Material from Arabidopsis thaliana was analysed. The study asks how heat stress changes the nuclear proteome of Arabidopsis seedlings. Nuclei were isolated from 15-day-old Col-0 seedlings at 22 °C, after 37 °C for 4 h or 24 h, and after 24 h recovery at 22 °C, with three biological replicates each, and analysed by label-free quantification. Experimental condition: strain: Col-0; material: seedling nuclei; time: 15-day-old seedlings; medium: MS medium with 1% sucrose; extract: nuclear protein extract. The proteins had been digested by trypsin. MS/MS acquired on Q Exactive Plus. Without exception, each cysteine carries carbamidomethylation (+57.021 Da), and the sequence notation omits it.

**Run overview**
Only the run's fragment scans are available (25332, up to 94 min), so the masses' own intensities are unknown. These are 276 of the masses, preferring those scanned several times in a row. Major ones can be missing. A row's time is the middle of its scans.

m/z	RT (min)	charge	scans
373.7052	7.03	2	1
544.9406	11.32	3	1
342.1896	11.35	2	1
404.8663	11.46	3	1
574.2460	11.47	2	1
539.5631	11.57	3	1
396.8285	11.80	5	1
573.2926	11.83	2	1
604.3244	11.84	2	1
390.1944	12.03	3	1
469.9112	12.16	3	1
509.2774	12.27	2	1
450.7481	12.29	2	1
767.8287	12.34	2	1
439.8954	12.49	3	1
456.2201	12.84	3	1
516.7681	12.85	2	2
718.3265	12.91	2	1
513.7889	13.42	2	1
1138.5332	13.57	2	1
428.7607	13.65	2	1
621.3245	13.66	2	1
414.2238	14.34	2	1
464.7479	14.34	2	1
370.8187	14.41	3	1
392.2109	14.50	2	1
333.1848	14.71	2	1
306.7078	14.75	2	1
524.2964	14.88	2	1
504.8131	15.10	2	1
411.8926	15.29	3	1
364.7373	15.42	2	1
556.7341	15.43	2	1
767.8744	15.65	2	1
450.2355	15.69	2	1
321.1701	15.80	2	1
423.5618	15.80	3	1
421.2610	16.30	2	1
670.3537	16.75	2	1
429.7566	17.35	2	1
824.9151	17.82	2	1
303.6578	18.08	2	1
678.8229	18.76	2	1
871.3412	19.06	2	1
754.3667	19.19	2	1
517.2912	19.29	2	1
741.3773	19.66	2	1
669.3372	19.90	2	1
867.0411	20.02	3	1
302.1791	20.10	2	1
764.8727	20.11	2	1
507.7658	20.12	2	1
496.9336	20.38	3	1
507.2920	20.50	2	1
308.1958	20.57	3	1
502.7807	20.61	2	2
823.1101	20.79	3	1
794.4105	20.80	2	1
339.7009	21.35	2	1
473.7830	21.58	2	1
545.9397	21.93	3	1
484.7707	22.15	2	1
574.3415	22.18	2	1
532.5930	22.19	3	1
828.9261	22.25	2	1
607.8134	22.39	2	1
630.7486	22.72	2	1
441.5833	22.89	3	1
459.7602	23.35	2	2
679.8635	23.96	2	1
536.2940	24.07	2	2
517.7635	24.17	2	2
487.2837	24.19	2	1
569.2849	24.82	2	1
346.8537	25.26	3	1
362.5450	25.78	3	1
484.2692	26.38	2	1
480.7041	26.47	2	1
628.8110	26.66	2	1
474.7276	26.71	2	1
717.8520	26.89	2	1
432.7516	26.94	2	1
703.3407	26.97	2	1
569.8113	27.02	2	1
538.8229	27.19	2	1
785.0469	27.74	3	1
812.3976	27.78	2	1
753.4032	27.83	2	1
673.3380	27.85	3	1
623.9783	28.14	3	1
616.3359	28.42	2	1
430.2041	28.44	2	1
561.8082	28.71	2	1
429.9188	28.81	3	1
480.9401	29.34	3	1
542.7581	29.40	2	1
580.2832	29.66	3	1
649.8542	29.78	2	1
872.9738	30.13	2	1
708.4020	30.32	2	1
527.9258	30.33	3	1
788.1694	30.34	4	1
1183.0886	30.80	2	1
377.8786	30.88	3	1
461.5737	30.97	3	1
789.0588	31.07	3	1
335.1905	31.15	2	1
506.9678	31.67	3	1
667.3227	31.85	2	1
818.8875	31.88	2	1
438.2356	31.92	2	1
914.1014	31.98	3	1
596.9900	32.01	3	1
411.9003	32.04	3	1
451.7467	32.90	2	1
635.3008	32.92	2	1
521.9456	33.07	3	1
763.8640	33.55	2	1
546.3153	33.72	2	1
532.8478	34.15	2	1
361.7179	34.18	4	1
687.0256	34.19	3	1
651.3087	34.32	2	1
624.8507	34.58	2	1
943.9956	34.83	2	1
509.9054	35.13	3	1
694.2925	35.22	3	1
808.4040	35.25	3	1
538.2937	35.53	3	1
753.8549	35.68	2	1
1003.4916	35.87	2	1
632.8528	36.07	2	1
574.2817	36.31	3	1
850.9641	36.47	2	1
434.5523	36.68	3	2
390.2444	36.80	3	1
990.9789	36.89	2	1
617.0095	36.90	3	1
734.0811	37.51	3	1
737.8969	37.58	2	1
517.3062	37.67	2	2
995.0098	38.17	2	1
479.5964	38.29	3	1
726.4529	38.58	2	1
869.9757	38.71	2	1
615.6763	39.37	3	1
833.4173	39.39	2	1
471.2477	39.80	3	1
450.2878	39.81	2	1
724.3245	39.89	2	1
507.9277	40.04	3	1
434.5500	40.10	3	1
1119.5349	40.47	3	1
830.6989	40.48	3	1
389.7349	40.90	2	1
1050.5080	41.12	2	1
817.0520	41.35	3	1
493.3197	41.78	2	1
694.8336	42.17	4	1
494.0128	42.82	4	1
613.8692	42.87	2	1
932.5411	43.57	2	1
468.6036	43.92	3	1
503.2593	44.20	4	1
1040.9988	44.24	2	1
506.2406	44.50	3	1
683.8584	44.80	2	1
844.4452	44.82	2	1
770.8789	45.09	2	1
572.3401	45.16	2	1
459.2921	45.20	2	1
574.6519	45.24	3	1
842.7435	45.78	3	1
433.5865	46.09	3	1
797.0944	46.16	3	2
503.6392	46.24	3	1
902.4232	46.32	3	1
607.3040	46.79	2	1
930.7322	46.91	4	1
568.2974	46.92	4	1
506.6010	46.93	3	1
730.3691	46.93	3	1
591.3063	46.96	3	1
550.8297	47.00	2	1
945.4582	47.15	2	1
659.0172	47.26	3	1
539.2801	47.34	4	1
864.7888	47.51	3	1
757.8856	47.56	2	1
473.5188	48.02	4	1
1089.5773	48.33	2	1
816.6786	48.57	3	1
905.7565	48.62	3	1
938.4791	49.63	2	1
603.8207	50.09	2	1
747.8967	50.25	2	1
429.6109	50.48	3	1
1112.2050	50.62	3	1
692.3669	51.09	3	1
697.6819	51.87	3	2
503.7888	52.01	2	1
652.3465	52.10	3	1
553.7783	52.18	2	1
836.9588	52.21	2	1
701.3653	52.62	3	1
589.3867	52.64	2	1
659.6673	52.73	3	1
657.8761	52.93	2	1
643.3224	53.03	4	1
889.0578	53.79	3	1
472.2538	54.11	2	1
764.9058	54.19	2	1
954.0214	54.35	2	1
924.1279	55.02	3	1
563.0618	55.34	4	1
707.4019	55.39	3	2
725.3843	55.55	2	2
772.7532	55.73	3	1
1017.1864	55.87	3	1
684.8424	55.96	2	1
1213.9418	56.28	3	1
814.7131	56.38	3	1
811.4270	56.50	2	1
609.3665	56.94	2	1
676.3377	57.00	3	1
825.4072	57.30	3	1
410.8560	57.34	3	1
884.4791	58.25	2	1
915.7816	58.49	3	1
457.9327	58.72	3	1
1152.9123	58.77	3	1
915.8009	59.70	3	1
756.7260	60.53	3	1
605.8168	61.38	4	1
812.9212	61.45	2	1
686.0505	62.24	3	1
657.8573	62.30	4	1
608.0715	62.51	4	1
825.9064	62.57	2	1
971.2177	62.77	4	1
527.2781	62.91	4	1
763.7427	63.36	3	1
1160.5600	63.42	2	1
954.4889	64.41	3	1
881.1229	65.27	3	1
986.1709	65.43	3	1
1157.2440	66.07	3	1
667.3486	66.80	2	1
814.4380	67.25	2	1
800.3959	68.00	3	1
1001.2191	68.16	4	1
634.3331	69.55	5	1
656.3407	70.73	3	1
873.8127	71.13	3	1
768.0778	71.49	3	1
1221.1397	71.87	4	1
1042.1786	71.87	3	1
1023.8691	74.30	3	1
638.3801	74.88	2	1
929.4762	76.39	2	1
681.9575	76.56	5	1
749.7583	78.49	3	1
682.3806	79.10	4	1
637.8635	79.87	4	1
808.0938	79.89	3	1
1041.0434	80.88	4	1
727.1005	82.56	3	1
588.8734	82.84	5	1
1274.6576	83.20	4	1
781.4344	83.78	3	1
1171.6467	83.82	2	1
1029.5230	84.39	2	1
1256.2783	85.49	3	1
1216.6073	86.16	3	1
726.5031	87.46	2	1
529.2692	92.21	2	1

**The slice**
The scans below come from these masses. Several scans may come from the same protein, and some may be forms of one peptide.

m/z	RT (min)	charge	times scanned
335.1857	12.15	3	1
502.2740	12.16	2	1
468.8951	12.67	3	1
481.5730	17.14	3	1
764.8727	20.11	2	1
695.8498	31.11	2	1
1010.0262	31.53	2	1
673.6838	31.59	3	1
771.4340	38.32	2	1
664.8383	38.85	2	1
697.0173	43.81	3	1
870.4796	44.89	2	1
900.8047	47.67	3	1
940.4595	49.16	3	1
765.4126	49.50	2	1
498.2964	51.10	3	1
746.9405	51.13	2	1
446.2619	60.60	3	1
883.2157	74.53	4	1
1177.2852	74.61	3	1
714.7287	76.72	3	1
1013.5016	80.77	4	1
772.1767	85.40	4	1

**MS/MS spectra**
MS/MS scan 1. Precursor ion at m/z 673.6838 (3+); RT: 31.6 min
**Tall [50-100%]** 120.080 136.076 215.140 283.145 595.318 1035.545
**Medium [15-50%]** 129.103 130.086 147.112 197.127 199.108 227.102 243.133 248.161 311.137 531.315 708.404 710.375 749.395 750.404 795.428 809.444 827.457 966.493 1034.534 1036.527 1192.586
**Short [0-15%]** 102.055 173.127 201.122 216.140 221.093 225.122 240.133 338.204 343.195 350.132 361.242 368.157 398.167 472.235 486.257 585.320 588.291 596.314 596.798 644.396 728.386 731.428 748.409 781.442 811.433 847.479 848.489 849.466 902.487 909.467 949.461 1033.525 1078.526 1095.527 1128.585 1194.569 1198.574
Suggested sequence: ELLEKDVPEGNSLSM[+15.9949]ITK
ID confidence: very high
Ions assigned: y1 (147.112); y2 (248.161); y3 (361.242); y5 (595.318); y6 (708.404); y7 (795.428); y8 (909.467); y9 (966.493); y10 (1095.527); y11 (1192.586); y11^2 (596.798); b2 (243.133); b6 (728.386); b7 (827.457); y1-18 (129.103); y1-17 (130.086); y5-64 (531.315); y6-64 (644.396); y7-64 (731.428); y9-17 (949.461); y10-17 (1078.526); y11-64 (1128.585); y11-17^2 (588.291); b2-18 (225.122); b3-18 (338.204); b6-18 (710.375); b7-18 (809.444); b9-18 (1035.545); b9-17 (1036.527); a1 (102.055); a2 (215.140); int. SL-28 (173.127); int. VP (197.127); int. PE-28 (199.108); int. SL (201.122); int. PE (227.102); int. KDV (343.195); int. PEGN (398.167); int. LEKD (486.257)

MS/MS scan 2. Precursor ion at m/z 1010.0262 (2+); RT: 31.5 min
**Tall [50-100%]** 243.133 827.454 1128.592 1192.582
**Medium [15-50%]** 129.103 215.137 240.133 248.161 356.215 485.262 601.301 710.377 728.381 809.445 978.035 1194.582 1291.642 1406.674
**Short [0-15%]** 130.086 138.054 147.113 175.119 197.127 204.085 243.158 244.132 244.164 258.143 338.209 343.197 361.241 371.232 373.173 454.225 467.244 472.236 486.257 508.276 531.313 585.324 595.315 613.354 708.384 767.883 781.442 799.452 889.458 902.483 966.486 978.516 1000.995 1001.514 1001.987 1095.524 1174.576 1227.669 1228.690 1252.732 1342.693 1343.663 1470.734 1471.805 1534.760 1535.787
Same neutral mass as scan 1, in a different charge state and at about the same time. Recurring here: scan 1's b7, y1, y2, y3, y5, y9, y10 and y11.
Suggested sequence: ELLEKDVPEGNSLSM[+15.9949]ITK
ID confidence: very high
Ions assigned: y1 (147.113); y2 (248.161); y3 (361.241); y4 (508.276); y5 (595.315); y6 (708.384); y9 (966.486); y10 (1095.524); y11 (1192.582); y12 (1291.642); y13 (1406.674); y14 (1534.760); y14^2 (767.883); b2 (243.133); b3 (356.215); b4 (485.262); b5 (613.354); b6 (728.381); b7 (827.454); y1-18 (129.103); y1-17 (130.086); y5-64 (531.313); y9-64 (902.483); y11-18 (1174.576); b3-18 (338.209); b4-18 (467.244); b6-18 (710.377); b7-18 (809.445); a2 (215.137); a7 (799.452); parent-18^2 (1000.995); parent-17^2 (1001.514); int. VP (197.127); int. EK-18 (240.133); int. EK (258.143); int. KDV (343.197); int. EKDV (472.236)

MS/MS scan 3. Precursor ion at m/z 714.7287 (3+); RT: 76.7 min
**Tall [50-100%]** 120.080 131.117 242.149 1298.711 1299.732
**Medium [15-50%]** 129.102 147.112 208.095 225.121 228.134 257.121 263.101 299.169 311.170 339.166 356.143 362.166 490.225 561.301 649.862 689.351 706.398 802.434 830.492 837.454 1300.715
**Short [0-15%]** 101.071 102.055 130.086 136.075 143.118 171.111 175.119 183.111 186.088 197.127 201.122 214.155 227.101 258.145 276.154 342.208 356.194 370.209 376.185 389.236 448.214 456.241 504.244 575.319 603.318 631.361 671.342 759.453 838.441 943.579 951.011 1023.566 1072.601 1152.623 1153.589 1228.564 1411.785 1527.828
Suggested sequence: IQGAVFDLPEEIAKELLEK
ID confidence: very high
Ions assigned: y1 (147.112); y2 (276.154); y3 (389.236); y5 (631.361); y6 (759.453); y7 (830.492); y8 (943.579); y9 (1072.601); y11 (1298.711); y11^2 (649.862); y12 (1411.785); y12^2 (706.398); y14^2 (837.454); y17^2 (951.011); b2 (242.149); b3 (299.169); b4 (370.209); y1-18 (129.102); y1-17 (130.086); y2-18 (258.145); b2-17 (225.121); a2 (214.155); int. AV-28 (143.118); int. AV (171.111); int. QG (186.088); int. PE (227.101); int. GAV (228.134); int. QGA (257.121); int. FD (263.101); int. PEE (356.143); int. VFD (362.166); int. FDL (376.185); imm. Q (101.071); imm. E (102.055); imm. F (120.080)

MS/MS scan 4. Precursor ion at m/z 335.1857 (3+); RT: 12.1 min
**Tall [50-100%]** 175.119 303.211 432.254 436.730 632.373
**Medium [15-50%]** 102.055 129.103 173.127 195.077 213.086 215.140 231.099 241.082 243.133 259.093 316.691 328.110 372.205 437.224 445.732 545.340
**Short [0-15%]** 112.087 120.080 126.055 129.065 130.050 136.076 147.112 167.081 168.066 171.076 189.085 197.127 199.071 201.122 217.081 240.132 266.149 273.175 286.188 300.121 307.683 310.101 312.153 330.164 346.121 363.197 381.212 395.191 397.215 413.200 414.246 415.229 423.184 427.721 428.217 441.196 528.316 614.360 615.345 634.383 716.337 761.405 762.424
Suggested sequence: LEESLEKR
ID confidence: very high
Ions assigned: y1 (175.119); y2 (303.211); y3 (432.254); y4 (545.340); y4^2 (273.175); y5 (632.373); y5^2 (316.691); y6 (761.405); y6^2 (381.212); y7^2 (445.732); b2 (243.133); y2-17 (286.188); y3-18 (414.246); y3-17 (415.229); y4-17 (528.316); y5-18 (614.360); y5-17 (615.345); y5-18^2 (307.683); y6-18^2 (372.205); y7-18^2 (436.730); y7-17^2 (437.224); b4-18 (441.196); a2 (215.140); int. SL-28 (173.127); int. ES-28 (189.085); int. ES-18 (199.071); int. SL (201.122); int. ES (217.081); int. EE-28 (231.099); int. EE-18 (241.082); int. EE (259.093); int. ESL-18 (312.153); int. ESL (330.164); imm. E (102.055); imm. R-17 (112.087)

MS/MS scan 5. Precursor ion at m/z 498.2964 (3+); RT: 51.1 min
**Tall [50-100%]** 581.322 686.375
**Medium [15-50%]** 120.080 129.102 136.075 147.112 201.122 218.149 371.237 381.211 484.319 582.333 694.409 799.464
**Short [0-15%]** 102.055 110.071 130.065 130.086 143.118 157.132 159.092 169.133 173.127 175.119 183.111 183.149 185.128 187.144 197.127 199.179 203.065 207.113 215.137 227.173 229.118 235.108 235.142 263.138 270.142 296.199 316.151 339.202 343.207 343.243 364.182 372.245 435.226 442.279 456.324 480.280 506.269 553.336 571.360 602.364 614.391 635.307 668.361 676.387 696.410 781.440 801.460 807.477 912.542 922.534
Suggested sequence: RTILSDLITVYAK
ID confidence: very high
Ions assigned: y1 (147.112); y2 (218.149); y3 (381.211); y4 (480.280); y5 (581.322); y6 (694.409); b3 (371.237); b4 (484.319); b5 (571.360); b6 (686.375); b7 (799.464); b8 (912.542); y1-18 (129.102); y1-17 (130.086); y2-17 (201.122); y3-17 (364.182); b5-18 (553.336); b6-18 (668.361); a3 (343.243); a4 (456.324); int. TI-28 (187.144); int. TI-18 (197.127); int. IL-28 (199.179); int. SD (203.065); int. YA-28 (207.113); int. TI (215.137); int. IL (227.173); int. DL (229.118); int. YA (235.108); int. VY-28 (235.142); int. VY (263.138); int. LSD (316.151); imm. Y (136.075)

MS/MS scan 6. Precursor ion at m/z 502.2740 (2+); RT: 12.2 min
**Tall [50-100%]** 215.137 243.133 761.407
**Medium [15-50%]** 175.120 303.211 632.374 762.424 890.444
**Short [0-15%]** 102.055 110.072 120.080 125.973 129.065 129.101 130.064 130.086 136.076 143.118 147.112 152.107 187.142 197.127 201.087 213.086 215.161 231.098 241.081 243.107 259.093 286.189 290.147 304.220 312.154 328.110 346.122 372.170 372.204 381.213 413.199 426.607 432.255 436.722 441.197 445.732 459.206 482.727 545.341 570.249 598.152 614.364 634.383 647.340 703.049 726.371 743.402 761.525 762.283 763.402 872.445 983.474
The same neutral mass as scan 4, in a different charge state and at about the same time. The peaks in common include that scan's y1, y2, y3, y4, y5, y6, y6^2 and y7^2.
Suggested sequence: LEESLEKR
ID confidence: very high
Ions assigned: y1 (175.120); y2 (303.211); y3 (432.255); y4 (545.341); y5 (632.374); y6 (761.407); y6^2 (381.213); y7 (890.444); y7^2 (445.732); b2 (243.133); b3 (372.170); b4 (459.206); y2-17 (286.189); y5-18 (614.364); y6-18 (743.402); y6-18^2 (372.204); y7-18 (872.445); y7-18^2 (436.722); b4-18 (441.197); a2 (215.137); int. EE-28 (231.098); int. EE-18 (241.081); int. EE (259.093); int. EES-18 (328.110); int. EES (346.122); imm. E (102.055)

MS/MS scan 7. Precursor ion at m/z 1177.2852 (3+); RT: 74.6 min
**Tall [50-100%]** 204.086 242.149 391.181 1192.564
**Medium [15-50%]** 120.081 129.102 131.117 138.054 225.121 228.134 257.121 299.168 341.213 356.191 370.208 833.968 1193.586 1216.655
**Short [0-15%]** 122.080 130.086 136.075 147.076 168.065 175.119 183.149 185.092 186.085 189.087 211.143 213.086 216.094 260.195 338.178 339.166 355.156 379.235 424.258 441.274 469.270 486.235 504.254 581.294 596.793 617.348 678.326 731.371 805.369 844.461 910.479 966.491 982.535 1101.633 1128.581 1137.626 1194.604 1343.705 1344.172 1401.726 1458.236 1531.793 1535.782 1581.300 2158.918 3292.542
Relative to scan 1, the neutral mass is about 1510.80 Da heavier. Recurring here: scan 1's y9, y11 and y11^2.
Suggested sequence: IQGAVFDLPEEIAKELLEKDVPEGNSLSM[+15.9949]ITK
ID confidence: high
Ions assigned: y9 (966.491); y11 (1192.564); y11^2 (596.793); y24^2 (1343.705); b2 (242.149); b3 (299.168); b4 (370.208); b5 (469.270); b7 (731.371); b8 (844.461); y1-18 (129.102); y1-17 (130.086); y11-64 (1128.581); b2-17 (225.121); int. GAV (228.134); int. QGA (257.121); int. QGAV (356.191); imm. F (120.081)

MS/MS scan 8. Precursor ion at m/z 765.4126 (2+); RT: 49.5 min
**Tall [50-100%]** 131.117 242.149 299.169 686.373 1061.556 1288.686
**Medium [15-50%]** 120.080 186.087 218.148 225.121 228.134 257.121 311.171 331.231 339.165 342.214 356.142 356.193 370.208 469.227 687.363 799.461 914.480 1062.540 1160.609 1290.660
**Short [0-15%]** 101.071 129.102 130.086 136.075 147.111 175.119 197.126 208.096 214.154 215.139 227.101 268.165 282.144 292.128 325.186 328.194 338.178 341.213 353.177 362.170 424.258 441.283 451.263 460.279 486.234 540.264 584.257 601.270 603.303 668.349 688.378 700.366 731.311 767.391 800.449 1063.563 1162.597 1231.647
Compared with scan 3, the neutral mass is about 612.35 Da lighter. Shared peaks include that scan's b2, b3, b4 and y1. Shifted by that mass: scan 3's y8 to 331.231 (y3 here), y11 to 686.373 (y6 here).
Suggested sequence: IQGAVFDLPEEIAK
ID confidence: very high
Ions assigned: y1 (147.111); y2 (218.148); y3 (331.231); y4 (460.279); y6 (686.373); y7 (799.461); y8 (914.480); y9 (1061.556); y10 (1160.609); y11 (1231.647); y12 (1288.686); b2 (242.149); b3 (299.169); b4 (370.208); y1-18 (129.102); y1-17 (130.086); y6-18 (668.349); y13-17^2 (700.366); b2-17 (225.121); b3-17 (282.144); b4-17 (353.177); b5-18 (451.263); a2 (214.154); a4 (342.214); int. QG (186.087); int. PE (227.101); int. GAV (228.134); int. QGA (257.121); int. PEE (356.142); int. QGAV (356.193); int. VFD (362.170); int. LPEE (469.227); int. PEEIA (540.264); imm. Q (101.071); imm. F (120.080)

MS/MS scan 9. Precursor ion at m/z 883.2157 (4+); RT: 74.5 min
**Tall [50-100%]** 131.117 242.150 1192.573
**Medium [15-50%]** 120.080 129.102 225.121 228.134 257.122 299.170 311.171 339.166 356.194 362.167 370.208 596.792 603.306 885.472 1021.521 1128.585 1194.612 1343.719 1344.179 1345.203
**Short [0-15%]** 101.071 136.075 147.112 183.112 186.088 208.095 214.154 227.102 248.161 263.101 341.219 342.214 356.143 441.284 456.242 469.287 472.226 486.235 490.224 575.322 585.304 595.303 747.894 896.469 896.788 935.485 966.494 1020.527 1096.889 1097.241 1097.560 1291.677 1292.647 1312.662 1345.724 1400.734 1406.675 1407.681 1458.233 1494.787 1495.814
The same neutral mass as scan 7, in a different charge state and at about the same time. The peaks in common include that scan's b2, b3, b4, y9, y11, y11^2 and y24^2.
Suggested sequence: IQGAVFDLPEEIAKELLEKDVPEGNSLSM[+15.9949]ITK
ID confidence: high
Ions assigned: y1 (147.112); y2 (248.161); y5 (595.303); y9 (966.494); y11 (1192.573); y11^2 (596.792); y12 (1291.677); y13 (1406.675); y24^2 (1343.719); y30^3 (1096.889); b2 (242.150); b3 (299.170); b4 (370.208); b12 (1312.662); b31^3 (1128.585); y1-18 (129.102); b2-17 (225.121); b14-17 (1494.787); b14-17^2 (747.894); a2 (214.154); a4 (342.214); int. QG (186.088); int. PE (227.102); int. GAV (228.134); int. QGA (257.122); int. FD (263.101); int. PEE (356.143); int. QGAV (356.194); int. VFD (362.167); imm. Q (101.071); imm. F (120.080); y13 13C (1407.681)

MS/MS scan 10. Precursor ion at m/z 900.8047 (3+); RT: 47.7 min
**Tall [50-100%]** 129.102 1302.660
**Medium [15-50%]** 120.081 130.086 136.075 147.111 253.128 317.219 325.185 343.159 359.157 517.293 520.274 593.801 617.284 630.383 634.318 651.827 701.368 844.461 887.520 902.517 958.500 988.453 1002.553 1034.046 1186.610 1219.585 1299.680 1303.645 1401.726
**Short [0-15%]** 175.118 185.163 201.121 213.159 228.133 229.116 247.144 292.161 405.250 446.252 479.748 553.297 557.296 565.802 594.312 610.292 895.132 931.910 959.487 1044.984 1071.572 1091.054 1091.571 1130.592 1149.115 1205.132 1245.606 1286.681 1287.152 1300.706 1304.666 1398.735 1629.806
Suggested sequence: KYLDNPLNIDLVGDQDEKLAEGIK
ID confidence: very high
Ions assigned: y1 (147.111); y3 (317.219); y4 (446.252); y5 (517.293); y6 (630.383); y8 (887.520); y9 (1002.553); y10 (1130.592); y10^2 (565.802); y11 (1245.606); y12 (1302.660); y12^2 (651.827); y13 (1401.726); y13^2 (701.368); y15 (1629.806); y19^2 (1034.046); y20^2 (1091.054); y22^2 (1205.132); y23^2 (1286.681); b2 (292.161); b3 (405.250); b4 (520.274); b5 (634.318); b7 (844.461); b8 (958.500); b8^2 (479.748); b9 (1071.572); b10 (1186.610); b10^2 (593.801); b11 (1299.680); b12 (1398.735); y1-18 (129.102); y1-17 (130.086); y10-17^2 (557.296); b5-17 (617.284); parent-17^3 (895.132); int. LV-28 (185.163); int. LD-28 (201.121); int. LV (213.159); int. LN (228.133); int. LD (229.116); int. NPL (325.185); int. LDN (343.159); int. PLNID (553.297); imm. Y (136.075)

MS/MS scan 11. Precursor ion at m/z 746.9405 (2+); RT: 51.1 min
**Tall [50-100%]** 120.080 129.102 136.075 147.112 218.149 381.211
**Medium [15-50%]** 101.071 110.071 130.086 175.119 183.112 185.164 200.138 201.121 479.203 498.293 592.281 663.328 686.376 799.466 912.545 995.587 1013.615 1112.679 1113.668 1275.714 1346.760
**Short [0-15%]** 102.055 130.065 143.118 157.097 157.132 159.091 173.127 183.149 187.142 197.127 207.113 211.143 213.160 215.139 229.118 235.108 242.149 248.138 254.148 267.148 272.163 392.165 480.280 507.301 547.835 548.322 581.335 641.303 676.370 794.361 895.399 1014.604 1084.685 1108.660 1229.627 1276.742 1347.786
The same neutral mass as scan 5, at another charge and at about the same time. The peaks in common include scan 5's b6, b7, b8, y1, y2, y3, y4 and y5.
Suggested sequence: RTILSDLITVYAK
ID confidence: very high
Ions assigned: y1 (147.112); y2 (218.149); y3 (381.211); y4 (480.280); y5 (581.335); b6 (686.376); b7 (799.466); b8 (912.545); b9^2 (507.301); b11 (1275.714); b12 (1346.760); y1-18 (129.102); y1-17 (130.086); y2-18 (200.138); y2-17 (201.121); b9-18 (995.587); b9-18^2 (498.293); b10-18^2 (547.835); b10-17^2 (548.322); int. TI-28 (187.142); int. TI-18 (197.127); int. YA-28 (207.113); int. TI (215.139); int. DL (229.118); int. YA (235.108); imm. Y (136.075)

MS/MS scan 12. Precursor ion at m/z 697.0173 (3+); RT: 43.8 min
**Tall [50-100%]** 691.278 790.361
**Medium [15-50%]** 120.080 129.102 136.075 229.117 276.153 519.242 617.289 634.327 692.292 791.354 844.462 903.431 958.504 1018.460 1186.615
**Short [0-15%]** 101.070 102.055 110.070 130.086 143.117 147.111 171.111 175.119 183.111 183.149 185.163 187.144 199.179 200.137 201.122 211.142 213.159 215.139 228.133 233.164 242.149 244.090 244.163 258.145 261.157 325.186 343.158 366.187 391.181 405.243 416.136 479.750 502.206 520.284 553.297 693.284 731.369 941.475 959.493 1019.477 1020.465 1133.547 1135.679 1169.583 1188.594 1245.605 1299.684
Compared with scan 10, the neutral mass is about 611.36 Da lighter. Shared peaks include that scan's b4, b5, b7, b8, b8^2, b10, b11 and y1. Moved by the same mass: scan 10's y8 to 276.153 (y2 here), y9 to 391.181 (y3 here), y10 to 519.242 (y4 here), y13 to 790.361 (y7 here), y15 to 1018.460 (y9 here).
Suggested sequence: KYLDNPLNIDLVGDQDEK
ID confidence: very high
Ions assigned: y1 (147.111); y2 (276.153); y3 (391.181); y4 (519.242); y6 (691.278); y7 (790.361); y8 (903.431); y9 (1018.460); y11 (1245.605); b3 (405.243); b4 (520.284); b5 (634.327); b6 (731.369); b6^2 (366.187); b7 (844.462); b8 (958.504); b8^2 (479.750); b10 (1186.615); b11 (1299.684); y1-18 (129.102); y1-17 (130.086); y2-18 (258.145); y4-17 (502.206); b5-17 (617.289); b8-17 (941.475); b10-17 (1169.583); int. PL-28 (183.149); int. LV-28 (185.163); int. LN-28 (200.137); int. LD-28 (201.122); int. PL (211.142); int. LV (213.159); int. LN (228.133); int. LD (229.117); int. DQ (244.090); int. NPL (325.186); int. LDN (343.158); int. GDQD (416.136); int. PLNID (553.297); imm. Q (101.070); imm. E (102.055); imm. Y (136.075)

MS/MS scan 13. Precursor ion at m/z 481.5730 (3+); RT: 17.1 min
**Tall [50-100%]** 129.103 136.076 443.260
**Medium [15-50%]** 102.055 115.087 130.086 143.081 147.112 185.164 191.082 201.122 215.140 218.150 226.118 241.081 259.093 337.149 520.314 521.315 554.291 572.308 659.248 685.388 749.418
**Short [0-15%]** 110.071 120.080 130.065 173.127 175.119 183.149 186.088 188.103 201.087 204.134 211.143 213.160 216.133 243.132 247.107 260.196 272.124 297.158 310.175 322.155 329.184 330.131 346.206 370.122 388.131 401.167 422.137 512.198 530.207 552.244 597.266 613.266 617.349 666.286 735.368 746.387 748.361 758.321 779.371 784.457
Suggested sequence: AAEEEEVIEPQAK
ID confidence: very high
Ions assigned: y1 (147.112); y2 (218.150); y3 (346.206); y4 (443.260); y5 (572.308); y6 (685.388); y7 (784.457); b2 (143.081); b3 (272.124); b4 (401.167); b5 (530.207); b6 (659.248); b7 (758.321); y1-18 (129.103); y1-17 (130.086); y2-17 (201.122); y3-17 (329.184); y5-18 (554.291); b5-18 (512.198); a2 (115.087); int. PQA (297.158); int. AEE (330.131); int. EEE-18 (370.122); int. EEE (388.131); imm. E (102.055)

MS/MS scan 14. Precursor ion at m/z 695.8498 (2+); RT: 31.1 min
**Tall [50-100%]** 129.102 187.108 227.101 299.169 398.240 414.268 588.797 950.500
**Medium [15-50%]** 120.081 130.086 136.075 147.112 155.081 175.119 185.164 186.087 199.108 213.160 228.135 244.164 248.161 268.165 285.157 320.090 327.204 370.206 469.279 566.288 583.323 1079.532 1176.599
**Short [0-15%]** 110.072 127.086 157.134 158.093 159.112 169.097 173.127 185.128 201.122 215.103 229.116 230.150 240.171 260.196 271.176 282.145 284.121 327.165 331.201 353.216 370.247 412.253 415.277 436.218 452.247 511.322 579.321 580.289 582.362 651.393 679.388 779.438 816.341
Suggested sequence: DVPEGNSLSMITK
ID confidence: very high
Ions assigned: y1 (147.112); y2 (248.161); y5 (579.321); y7 (779.438); y9 (950.500); y10 (1079.532); y11 (1176.599); y11^2 (588.797); b2 (215.103); y1-18 (129.102); y1-17 (130.086); y2-18 (230.150); y11-17^2 (580.289); a2 (187.108)

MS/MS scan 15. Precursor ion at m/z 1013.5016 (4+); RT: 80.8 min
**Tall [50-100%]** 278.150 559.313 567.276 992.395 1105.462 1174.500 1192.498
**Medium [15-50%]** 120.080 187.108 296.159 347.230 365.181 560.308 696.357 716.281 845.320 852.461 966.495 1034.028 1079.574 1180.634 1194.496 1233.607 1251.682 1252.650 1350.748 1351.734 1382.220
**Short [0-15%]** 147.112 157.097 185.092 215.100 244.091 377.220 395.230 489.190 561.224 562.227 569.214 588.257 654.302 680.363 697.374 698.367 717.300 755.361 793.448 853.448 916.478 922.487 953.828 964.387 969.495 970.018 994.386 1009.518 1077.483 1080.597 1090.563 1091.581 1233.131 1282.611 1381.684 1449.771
Suggested sequence: DVGCHFEFISPPTVGDLLESSADQVVATLNGVHPDSIK
ID confidence: very high
Ions assigned: y1 (147.112); y3 (347.230); y5 (559.313); y6 (696.357); y8 (852.461); y9 (966.495); y10 (1079.574); y11 (1180.634); y12 (1251.682); y13 (1350.748); y19^2 (969.495); y20^2 (1034.028); y21^2 (1090.563); y24^2 (1233.131); y28^3 (953.828); b2 (215.100); b5 (569.214); b6 (716.281); b7 (845.320); b8 (992.395); b9 (1105.462); b10 (1192.498); b10-18 (1174.500); a2 (187.108); a9 (1077.483); int. VG (157.097); int. SP (185.092); int. DQ (244.091); int. PPT-18 (278.150); int. PPT (296.159); int. ISPP (395.230); int. PPTVGD (567.276); imm. F (120.080)

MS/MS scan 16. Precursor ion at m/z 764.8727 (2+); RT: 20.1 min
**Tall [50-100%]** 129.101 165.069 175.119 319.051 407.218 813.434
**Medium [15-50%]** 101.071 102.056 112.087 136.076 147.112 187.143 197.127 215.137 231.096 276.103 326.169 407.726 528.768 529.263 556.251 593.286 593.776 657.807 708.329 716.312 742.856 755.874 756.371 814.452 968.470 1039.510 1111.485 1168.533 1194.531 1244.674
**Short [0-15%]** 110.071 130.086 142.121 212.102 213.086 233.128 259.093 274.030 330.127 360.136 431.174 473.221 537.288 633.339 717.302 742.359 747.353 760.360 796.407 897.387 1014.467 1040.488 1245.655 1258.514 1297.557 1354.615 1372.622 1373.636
Suggested sequence: LTEEAGDYTAFRR
ID confidence: very high
Ions assigned: y1 (175.119); y6 (813.434); y6^2 (407.218); y9^2 (528.768); y10^2 (593.286); y11^2 (657.807); y12^2 (708.329); b2 (215.137); b4 (473.221); b7 (716.312); b12 (1354.615); y5-17 (633.339); y6-17 (796.407); y8-17 (968.470); y9-17 (1039.510); y10-17 (1168.533); y11-17 (1297.557); b2-18 (197.127); b3-18 (326.169); a2 (187.143); parent-18^2 (755.874); parent-17^2 (756.371); int. TE-18 (213.086); int. TE (231.096); int. EE (259.093); int. EEA (330.127); int. TEE (360.136); int. TEEA (431.174); imm. E (102.056); imm. R-17 (112.087); imm. Y (136.076)

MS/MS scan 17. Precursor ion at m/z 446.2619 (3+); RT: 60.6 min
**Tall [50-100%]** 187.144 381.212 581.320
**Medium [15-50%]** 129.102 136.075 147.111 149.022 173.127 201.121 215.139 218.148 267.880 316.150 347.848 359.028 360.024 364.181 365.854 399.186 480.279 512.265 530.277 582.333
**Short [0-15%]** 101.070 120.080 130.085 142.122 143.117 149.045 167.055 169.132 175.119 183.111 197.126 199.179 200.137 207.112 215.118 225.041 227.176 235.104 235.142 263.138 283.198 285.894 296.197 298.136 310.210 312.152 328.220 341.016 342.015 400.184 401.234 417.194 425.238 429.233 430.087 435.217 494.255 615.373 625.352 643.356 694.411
Relative to scan 11, this peptide measures about 156.10 Da lighter. Recurring here: that scan's y1, y2, y3, y4 and y5. Shifted by that mass: that scan's b6 to 530.277 (b5 here), b7 to 643.356 (b6 here).
Suggested sequence: TILSDLITVYAK
ID confidence: very high
Ions assigned: y1 (147.111); y2 (218.148); y3 (381.212); y4 (480.279); y5 (581.320); y6 (694.411); b2 (215.139); b3 (328.220); b5 (530.277); b6 (643.356); y1-18 (129.102); y1-17 (130.085); y2-18 (200.137); y2-17 (201.121); y3-17 (364.181); b2-18 (197.126); b3-18 (310.210); b5-18 (512.265); b6-18 (625.352); a2 (187.144); int. IL-28 (199.179); int. YA-28 (207.112); int. IL (227.176); int. YA (235.104); int. VY-28 (235.142); int. VY (263.138); int. LSD-18 (298.136); int. LSD (316.150); int. ILSD (429.233); int. TVYA (435.217); imm. Y (136.075)

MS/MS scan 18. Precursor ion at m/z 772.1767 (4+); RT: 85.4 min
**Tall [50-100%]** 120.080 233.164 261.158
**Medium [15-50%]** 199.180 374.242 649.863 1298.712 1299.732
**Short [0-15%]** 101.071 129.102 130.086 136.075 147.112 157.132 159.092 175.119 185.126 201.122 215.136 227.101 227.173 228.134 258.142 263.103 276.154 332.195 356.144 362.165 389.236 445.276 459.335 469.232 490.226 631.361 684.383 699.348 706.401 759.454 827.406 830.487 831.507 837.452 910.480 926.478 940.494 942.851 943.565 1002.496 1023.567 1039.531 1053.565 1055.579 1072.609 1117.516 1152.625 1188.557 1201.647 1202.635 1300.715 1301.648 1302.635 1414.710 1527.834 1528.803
Relative to scan 3, this peptide measures about 943.51 Da heavier. Recurring here: scan 3's y6, y7, y8, y9, y11, y11^2, y12^2 and y14^2.
Suggested sequence: IFLIADDRIQGAVFDLPEEIAKELLEK
ID confidence: very high
Ions assigned: y1 (147.112); y2 (276.154); y3 (389.236); y5 (631.361); y6 (759.454); y7 (830.487); y8 (943.565); y9 (1072.609); y10 (1201.647); y11 (1298.712); y11^2 (649.863); y12^2 (706.401); y14^2 (837.452); b2 (261.158); b3 (374.242); y1-18 (129.102); y1-17 (130.086); y2-18 (258.142); y9-17 (1055.579); a2 (233.164); int. IA-28 (157.132); int. IA (185.126); int. LI-28 (199.180); int. PE (227.101); int. LI (227.173); int. GAV (228.134); int. PEE (356.144); int. FLIA (445.276); imm. Q (101.071); imm. F (120.080)

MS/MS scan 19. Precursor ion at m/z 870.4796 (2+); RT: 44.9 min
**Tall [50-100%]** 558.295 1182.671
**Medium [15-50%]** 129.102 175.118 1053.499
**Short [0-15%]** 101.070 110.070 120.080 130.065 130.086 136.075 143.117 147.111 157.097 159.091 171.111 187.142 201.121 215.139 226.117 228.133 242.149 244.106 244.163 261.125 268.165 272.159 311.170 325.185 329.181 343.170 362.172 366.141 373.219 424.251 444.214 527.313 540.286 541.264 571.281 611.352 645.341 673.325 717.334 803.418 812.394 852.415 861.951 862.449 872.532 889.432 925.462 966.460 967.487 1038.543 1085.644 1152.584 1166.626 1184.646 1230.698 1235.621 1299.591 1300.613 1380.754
Suggested sequence: GWVTLQLIRDPTNAR
ID confidence: high
Ions assigned: y1 (175.118); y5 (558.295); y6 (673.325); b2 (244.106); b3 (343.170); b10 (1182.671); b12 (1380.754); y4-17 (444.214); y5-18 (540.286); y5-17 (541.264); y7-17 (812.394); y8-17 (925.462); y9-17 (1038.543); y10-17 (1166.626); parent-17^2 (861.951); int. TL-28 (187.142); int. VT (201.121); int. TL (215.139); int. LQ (242.149); imm. Q (101.070); imm. W (159.091); parent-17^2 13C (862.449)

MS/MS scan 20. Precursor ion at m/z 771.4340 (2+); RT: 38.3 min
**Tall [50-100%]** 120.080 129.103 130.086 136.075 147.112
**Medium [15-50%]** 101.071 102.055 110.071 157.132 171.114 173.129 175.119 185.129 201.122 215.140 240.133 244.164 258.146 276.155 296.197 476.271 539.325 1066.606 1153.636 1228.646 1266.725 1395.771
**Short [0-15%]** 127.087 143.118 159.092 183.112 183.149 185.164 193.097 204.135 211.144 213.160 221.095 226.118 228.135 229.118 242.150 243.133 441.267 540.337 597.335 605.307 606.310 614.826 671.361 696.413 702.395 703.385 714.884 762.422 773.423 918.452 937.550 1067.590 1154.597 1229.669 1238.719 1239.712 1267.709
Suggested sequence: LSLPQRLEESLEK
ID confidence: very high
Ions assigned: y1 (147.112); y2 (276.155); y4 (476.271); y5 (605.307); y10 (1228.646); y10^2 (614.826); y11^2 (671.361); y12^2 (714.884); b2 (201.122); b5 (539.325); b8 (937.550); b9 (1066.606); b10 (1153.636); b11 (1266.725); b12 (1395.771); y1-18 (129.103); y1-17 (130.086); y2-18 (258.146); y10-17^2 (606.310); b2-18 (183.112); b3-18 (296.197); a2 (173.129); parent-18^2 (762.422); int. LP-28 (183.149); int. LP (211.144); int. LE-28 (215.140); int. PQ (226.118); int. LE (243.133); imm. Q (101.071); imm. E (102.055)

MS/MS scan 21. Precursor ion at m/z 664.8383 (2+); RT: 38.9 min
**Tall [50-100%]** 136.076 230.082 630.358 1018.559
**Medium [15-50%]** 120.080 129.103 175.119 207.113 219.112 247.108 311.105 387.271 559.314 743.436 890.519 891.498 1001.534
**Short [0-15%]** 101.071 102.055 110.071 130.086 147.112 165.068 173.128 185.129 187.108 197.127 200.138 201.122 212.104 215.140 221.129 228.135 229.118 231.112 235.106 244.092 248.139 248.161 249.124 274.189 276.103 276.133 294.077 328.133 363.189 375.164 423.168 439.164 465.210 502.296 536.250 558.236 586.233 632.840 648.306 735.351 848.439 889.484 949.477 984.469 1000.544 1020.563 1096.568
Suggested sequence: YM[+15.9949]QFLAGDLVR
ID confidence: very high
Ions assigned: y1 (175.119); y2 (274.189); y3 (387.271); y4 (502.296); y5 (559.314); y6 (630.358); y7 (743.436); y8 (890.519); y9 (1018.559); b2 (311.105); b3 (439.164); b4 (586.233); y9-18 (1000.544); y9-17 (1001.534); b2-64 (247.108); b3-64 (375.164); a4 (558.236); parent-64^2 (632.840); int. LA (185.129); int. DL-28 (201.122); int. DL (229.118); int. AGD (244.092); int. QF-28 (248.139); int. M[+15.9949]Q (276.103); int. QF (276.133); int. M[+15.9949]QF (423.168); int. M[+15.9949]QFL (536.250); imm. Q (101.071); imm. F (120.080); imm. Y (136.076)
Probably mixed in: SFFTISGEVDTK/2 at m/z 665.83, with y1 (147.112); b2 (235.106); y2 (248.161); y3 (363.189); y7 (735.351); y8 (848.439); y9 (949.477)

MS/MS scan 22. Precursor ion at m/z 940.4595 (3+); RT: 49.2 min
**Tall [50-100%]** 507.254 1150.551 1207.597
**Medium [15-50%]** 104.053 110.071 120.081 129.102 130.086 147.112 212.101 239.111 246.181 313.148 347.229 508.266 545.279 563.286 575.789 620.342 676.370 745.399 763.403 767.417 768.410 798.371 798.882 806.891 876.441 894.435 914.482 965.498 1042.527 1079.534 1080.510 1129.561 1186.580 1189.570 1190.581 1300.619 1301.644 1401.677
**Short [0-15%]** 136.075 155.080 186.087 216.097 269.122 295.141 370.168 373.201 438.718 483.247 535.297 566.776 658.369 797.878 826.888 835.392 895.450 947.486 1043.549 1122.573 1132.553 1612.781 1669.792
Suggested sequence: HTGPGILSMANAGPNTNGSQFFICTVK
ID confidence: very high
Ions assigned: y1 (147.112); y2 (246.181); y3 (347.229); y4 (507.254); y5 (620.342); y6 (767.417); y7 (914.482); y8 (1042.527); y9 (1129.561); y10 (1186.580); y11 (1300.619); y12 (1401.677); y14 (1612.781); y14^2 (806.891); y15 (1669.792); y15^2 (835.392); b2 (239.111); b6 (563.286); b7 (676.370); b8 (763.403); b9 (894.435); b10 (965.498); b10^2 (483.247); b11 (1079.534); b12 (1150.551); b12^2 (575.789); b13 (1207.597); y1-18 (129.102); y1-17 (130.086); y14-18^2 (797.878); y14-17^2 (798.371); y15-17^2 (826.888); b6-18 (545.279); b7-18 (658.369); b8-18 (745.399); b8-18^2 (373.201); b9-18 (876.441); b9-18^2 (438.718); b10-18 (947.486); b12-18 (1132.553); b12-18^2 (566.776); b13-18 (1189.570); b13-17 (1190.581); a6 (535.297); a12 (1122.573); int. GP (155.080); int. AN (186.087); int. PN (212.101); int. NT (216.097); int. GPN (269.122); int. FF (295.141); int. PNT (313.148); int. GPNT (370.168); imm. M (104.053); imm. H (110.071); imm. F (120.081)

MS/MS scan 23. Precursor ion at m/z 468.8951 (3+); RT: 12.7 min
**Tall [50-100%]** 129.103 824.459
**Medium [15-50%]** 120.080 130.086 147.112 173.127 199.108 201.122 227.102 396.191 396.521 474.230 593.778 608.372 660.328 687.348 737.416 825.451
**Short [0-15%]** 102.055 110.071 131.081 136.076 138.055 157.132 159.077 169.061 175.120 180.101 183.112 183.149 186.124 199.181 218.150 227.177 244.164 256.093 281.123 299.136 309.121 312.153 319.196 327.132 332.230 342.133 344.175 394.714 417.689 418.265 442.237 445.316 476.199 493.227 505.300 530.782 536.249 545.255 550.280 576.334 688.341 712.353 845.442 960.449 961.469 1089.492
Suggested sequence: EGSAILM[+15.9949]HTSSQK
ID confidence: high
Ions assigned: y1 (147.112); y5 (550.280); y6 (687.348); y6^2 (344.175); y7^2 (417.689); y8^2 (474.230); y9^2 (530.782); y1-18 (129.103); y1-17 (130.086); b2-18 (169.061); b3-18 (256.093); b4-18 (327.132); a1 (102.055); a2 (159.077); imm. H (110.071)

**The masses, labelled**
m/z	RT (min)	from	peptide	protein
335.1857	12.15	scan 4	LEESLEKR	RH3
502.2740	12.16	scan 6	LEESLEKR	RH3
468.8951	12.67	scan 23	EGSAILM[+15.9949]HTSSQK	RH3
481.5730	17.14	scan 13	AAEEEEVIEPQAK	CYP20-3
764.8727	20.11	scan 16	LTEEAGDYTAFRR	RH3
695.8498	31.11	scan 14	DVPEGNSLSMITK	RH3
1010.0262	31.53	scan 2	ELLEKDVPEGNSLSM[+15.9949]ITK	RH3
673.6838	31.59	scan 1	ELLEKDVPEGNSLSM[+15.9949]ITK	RH3
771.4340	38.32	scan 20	LSLPQRLEESLEK	RH3
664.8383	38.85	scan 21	YM[+15.9949]QFLAGDLVR	(S)-ureidoglycine aminohydrolase cupin domain-containing protein (Q8LCZ1)
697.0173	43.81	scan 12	KYLDNPLNIDLVGDQDEK	RH3
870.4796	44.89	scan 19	GWVTLQLIRDPTNAR	RH3
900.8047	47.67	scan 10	KYLDNPLNIDLVGDQDEKLAEGIK	RH3
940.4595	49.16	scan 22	HTGPGILSMANAGPNTNGSQFFICTVK	CYP20-3
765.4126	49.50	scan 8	IQGAVFDLPEEIAK	RH3
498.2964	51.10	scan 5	RTILSDLITVYAK	RH3
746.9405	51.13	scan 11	RTILSDLITVYAK	RH3
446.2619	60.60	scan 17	TILSDLITVYAK	RH3
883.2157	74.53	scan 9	IQGAVFDLPEEIAKELLEKDVPEGNSLSM[+15.9949]ITK	RH3
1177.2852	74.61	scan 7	IQGAVFDLPEEIAKELLEKDVPEGNSLSM[+15.9949]ITK	RH3
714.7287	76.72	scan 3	IQGAVFDLPEEIAKELLEK	RH3
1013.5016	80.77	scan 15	DVGCHFEFISPPTVGDLLESSADQVVATLNGVHPDSIK	RH3
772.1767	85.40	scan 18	IFLIADDRIQGAVFDLPEEIAKELLEK	RH3

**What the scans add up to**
- Scans 1, 2, 3, 4, 5, 6, 7, 8, 9, 10, 11, 12, 14, 15, 16, 17, 18, 19, 20 and 23: 16 peptides of DEAD-box ATP-dependent RNA helicase 3, chloroplastic (RH3, Q8L7S8). These scans cover residues 107-120, 164-176, 303-326, 338-350, 447-459, 468-505, 548-562 and 588-627 of its 748 residues.
- Scans 13 and 22: 2 peptides of Peptidyl-prolyl cis-trans isomerase CYP20-3, chloroplastic (CYP20-3, P34791). These scans cover residues 80-92 and 183-209 of its 260 residues.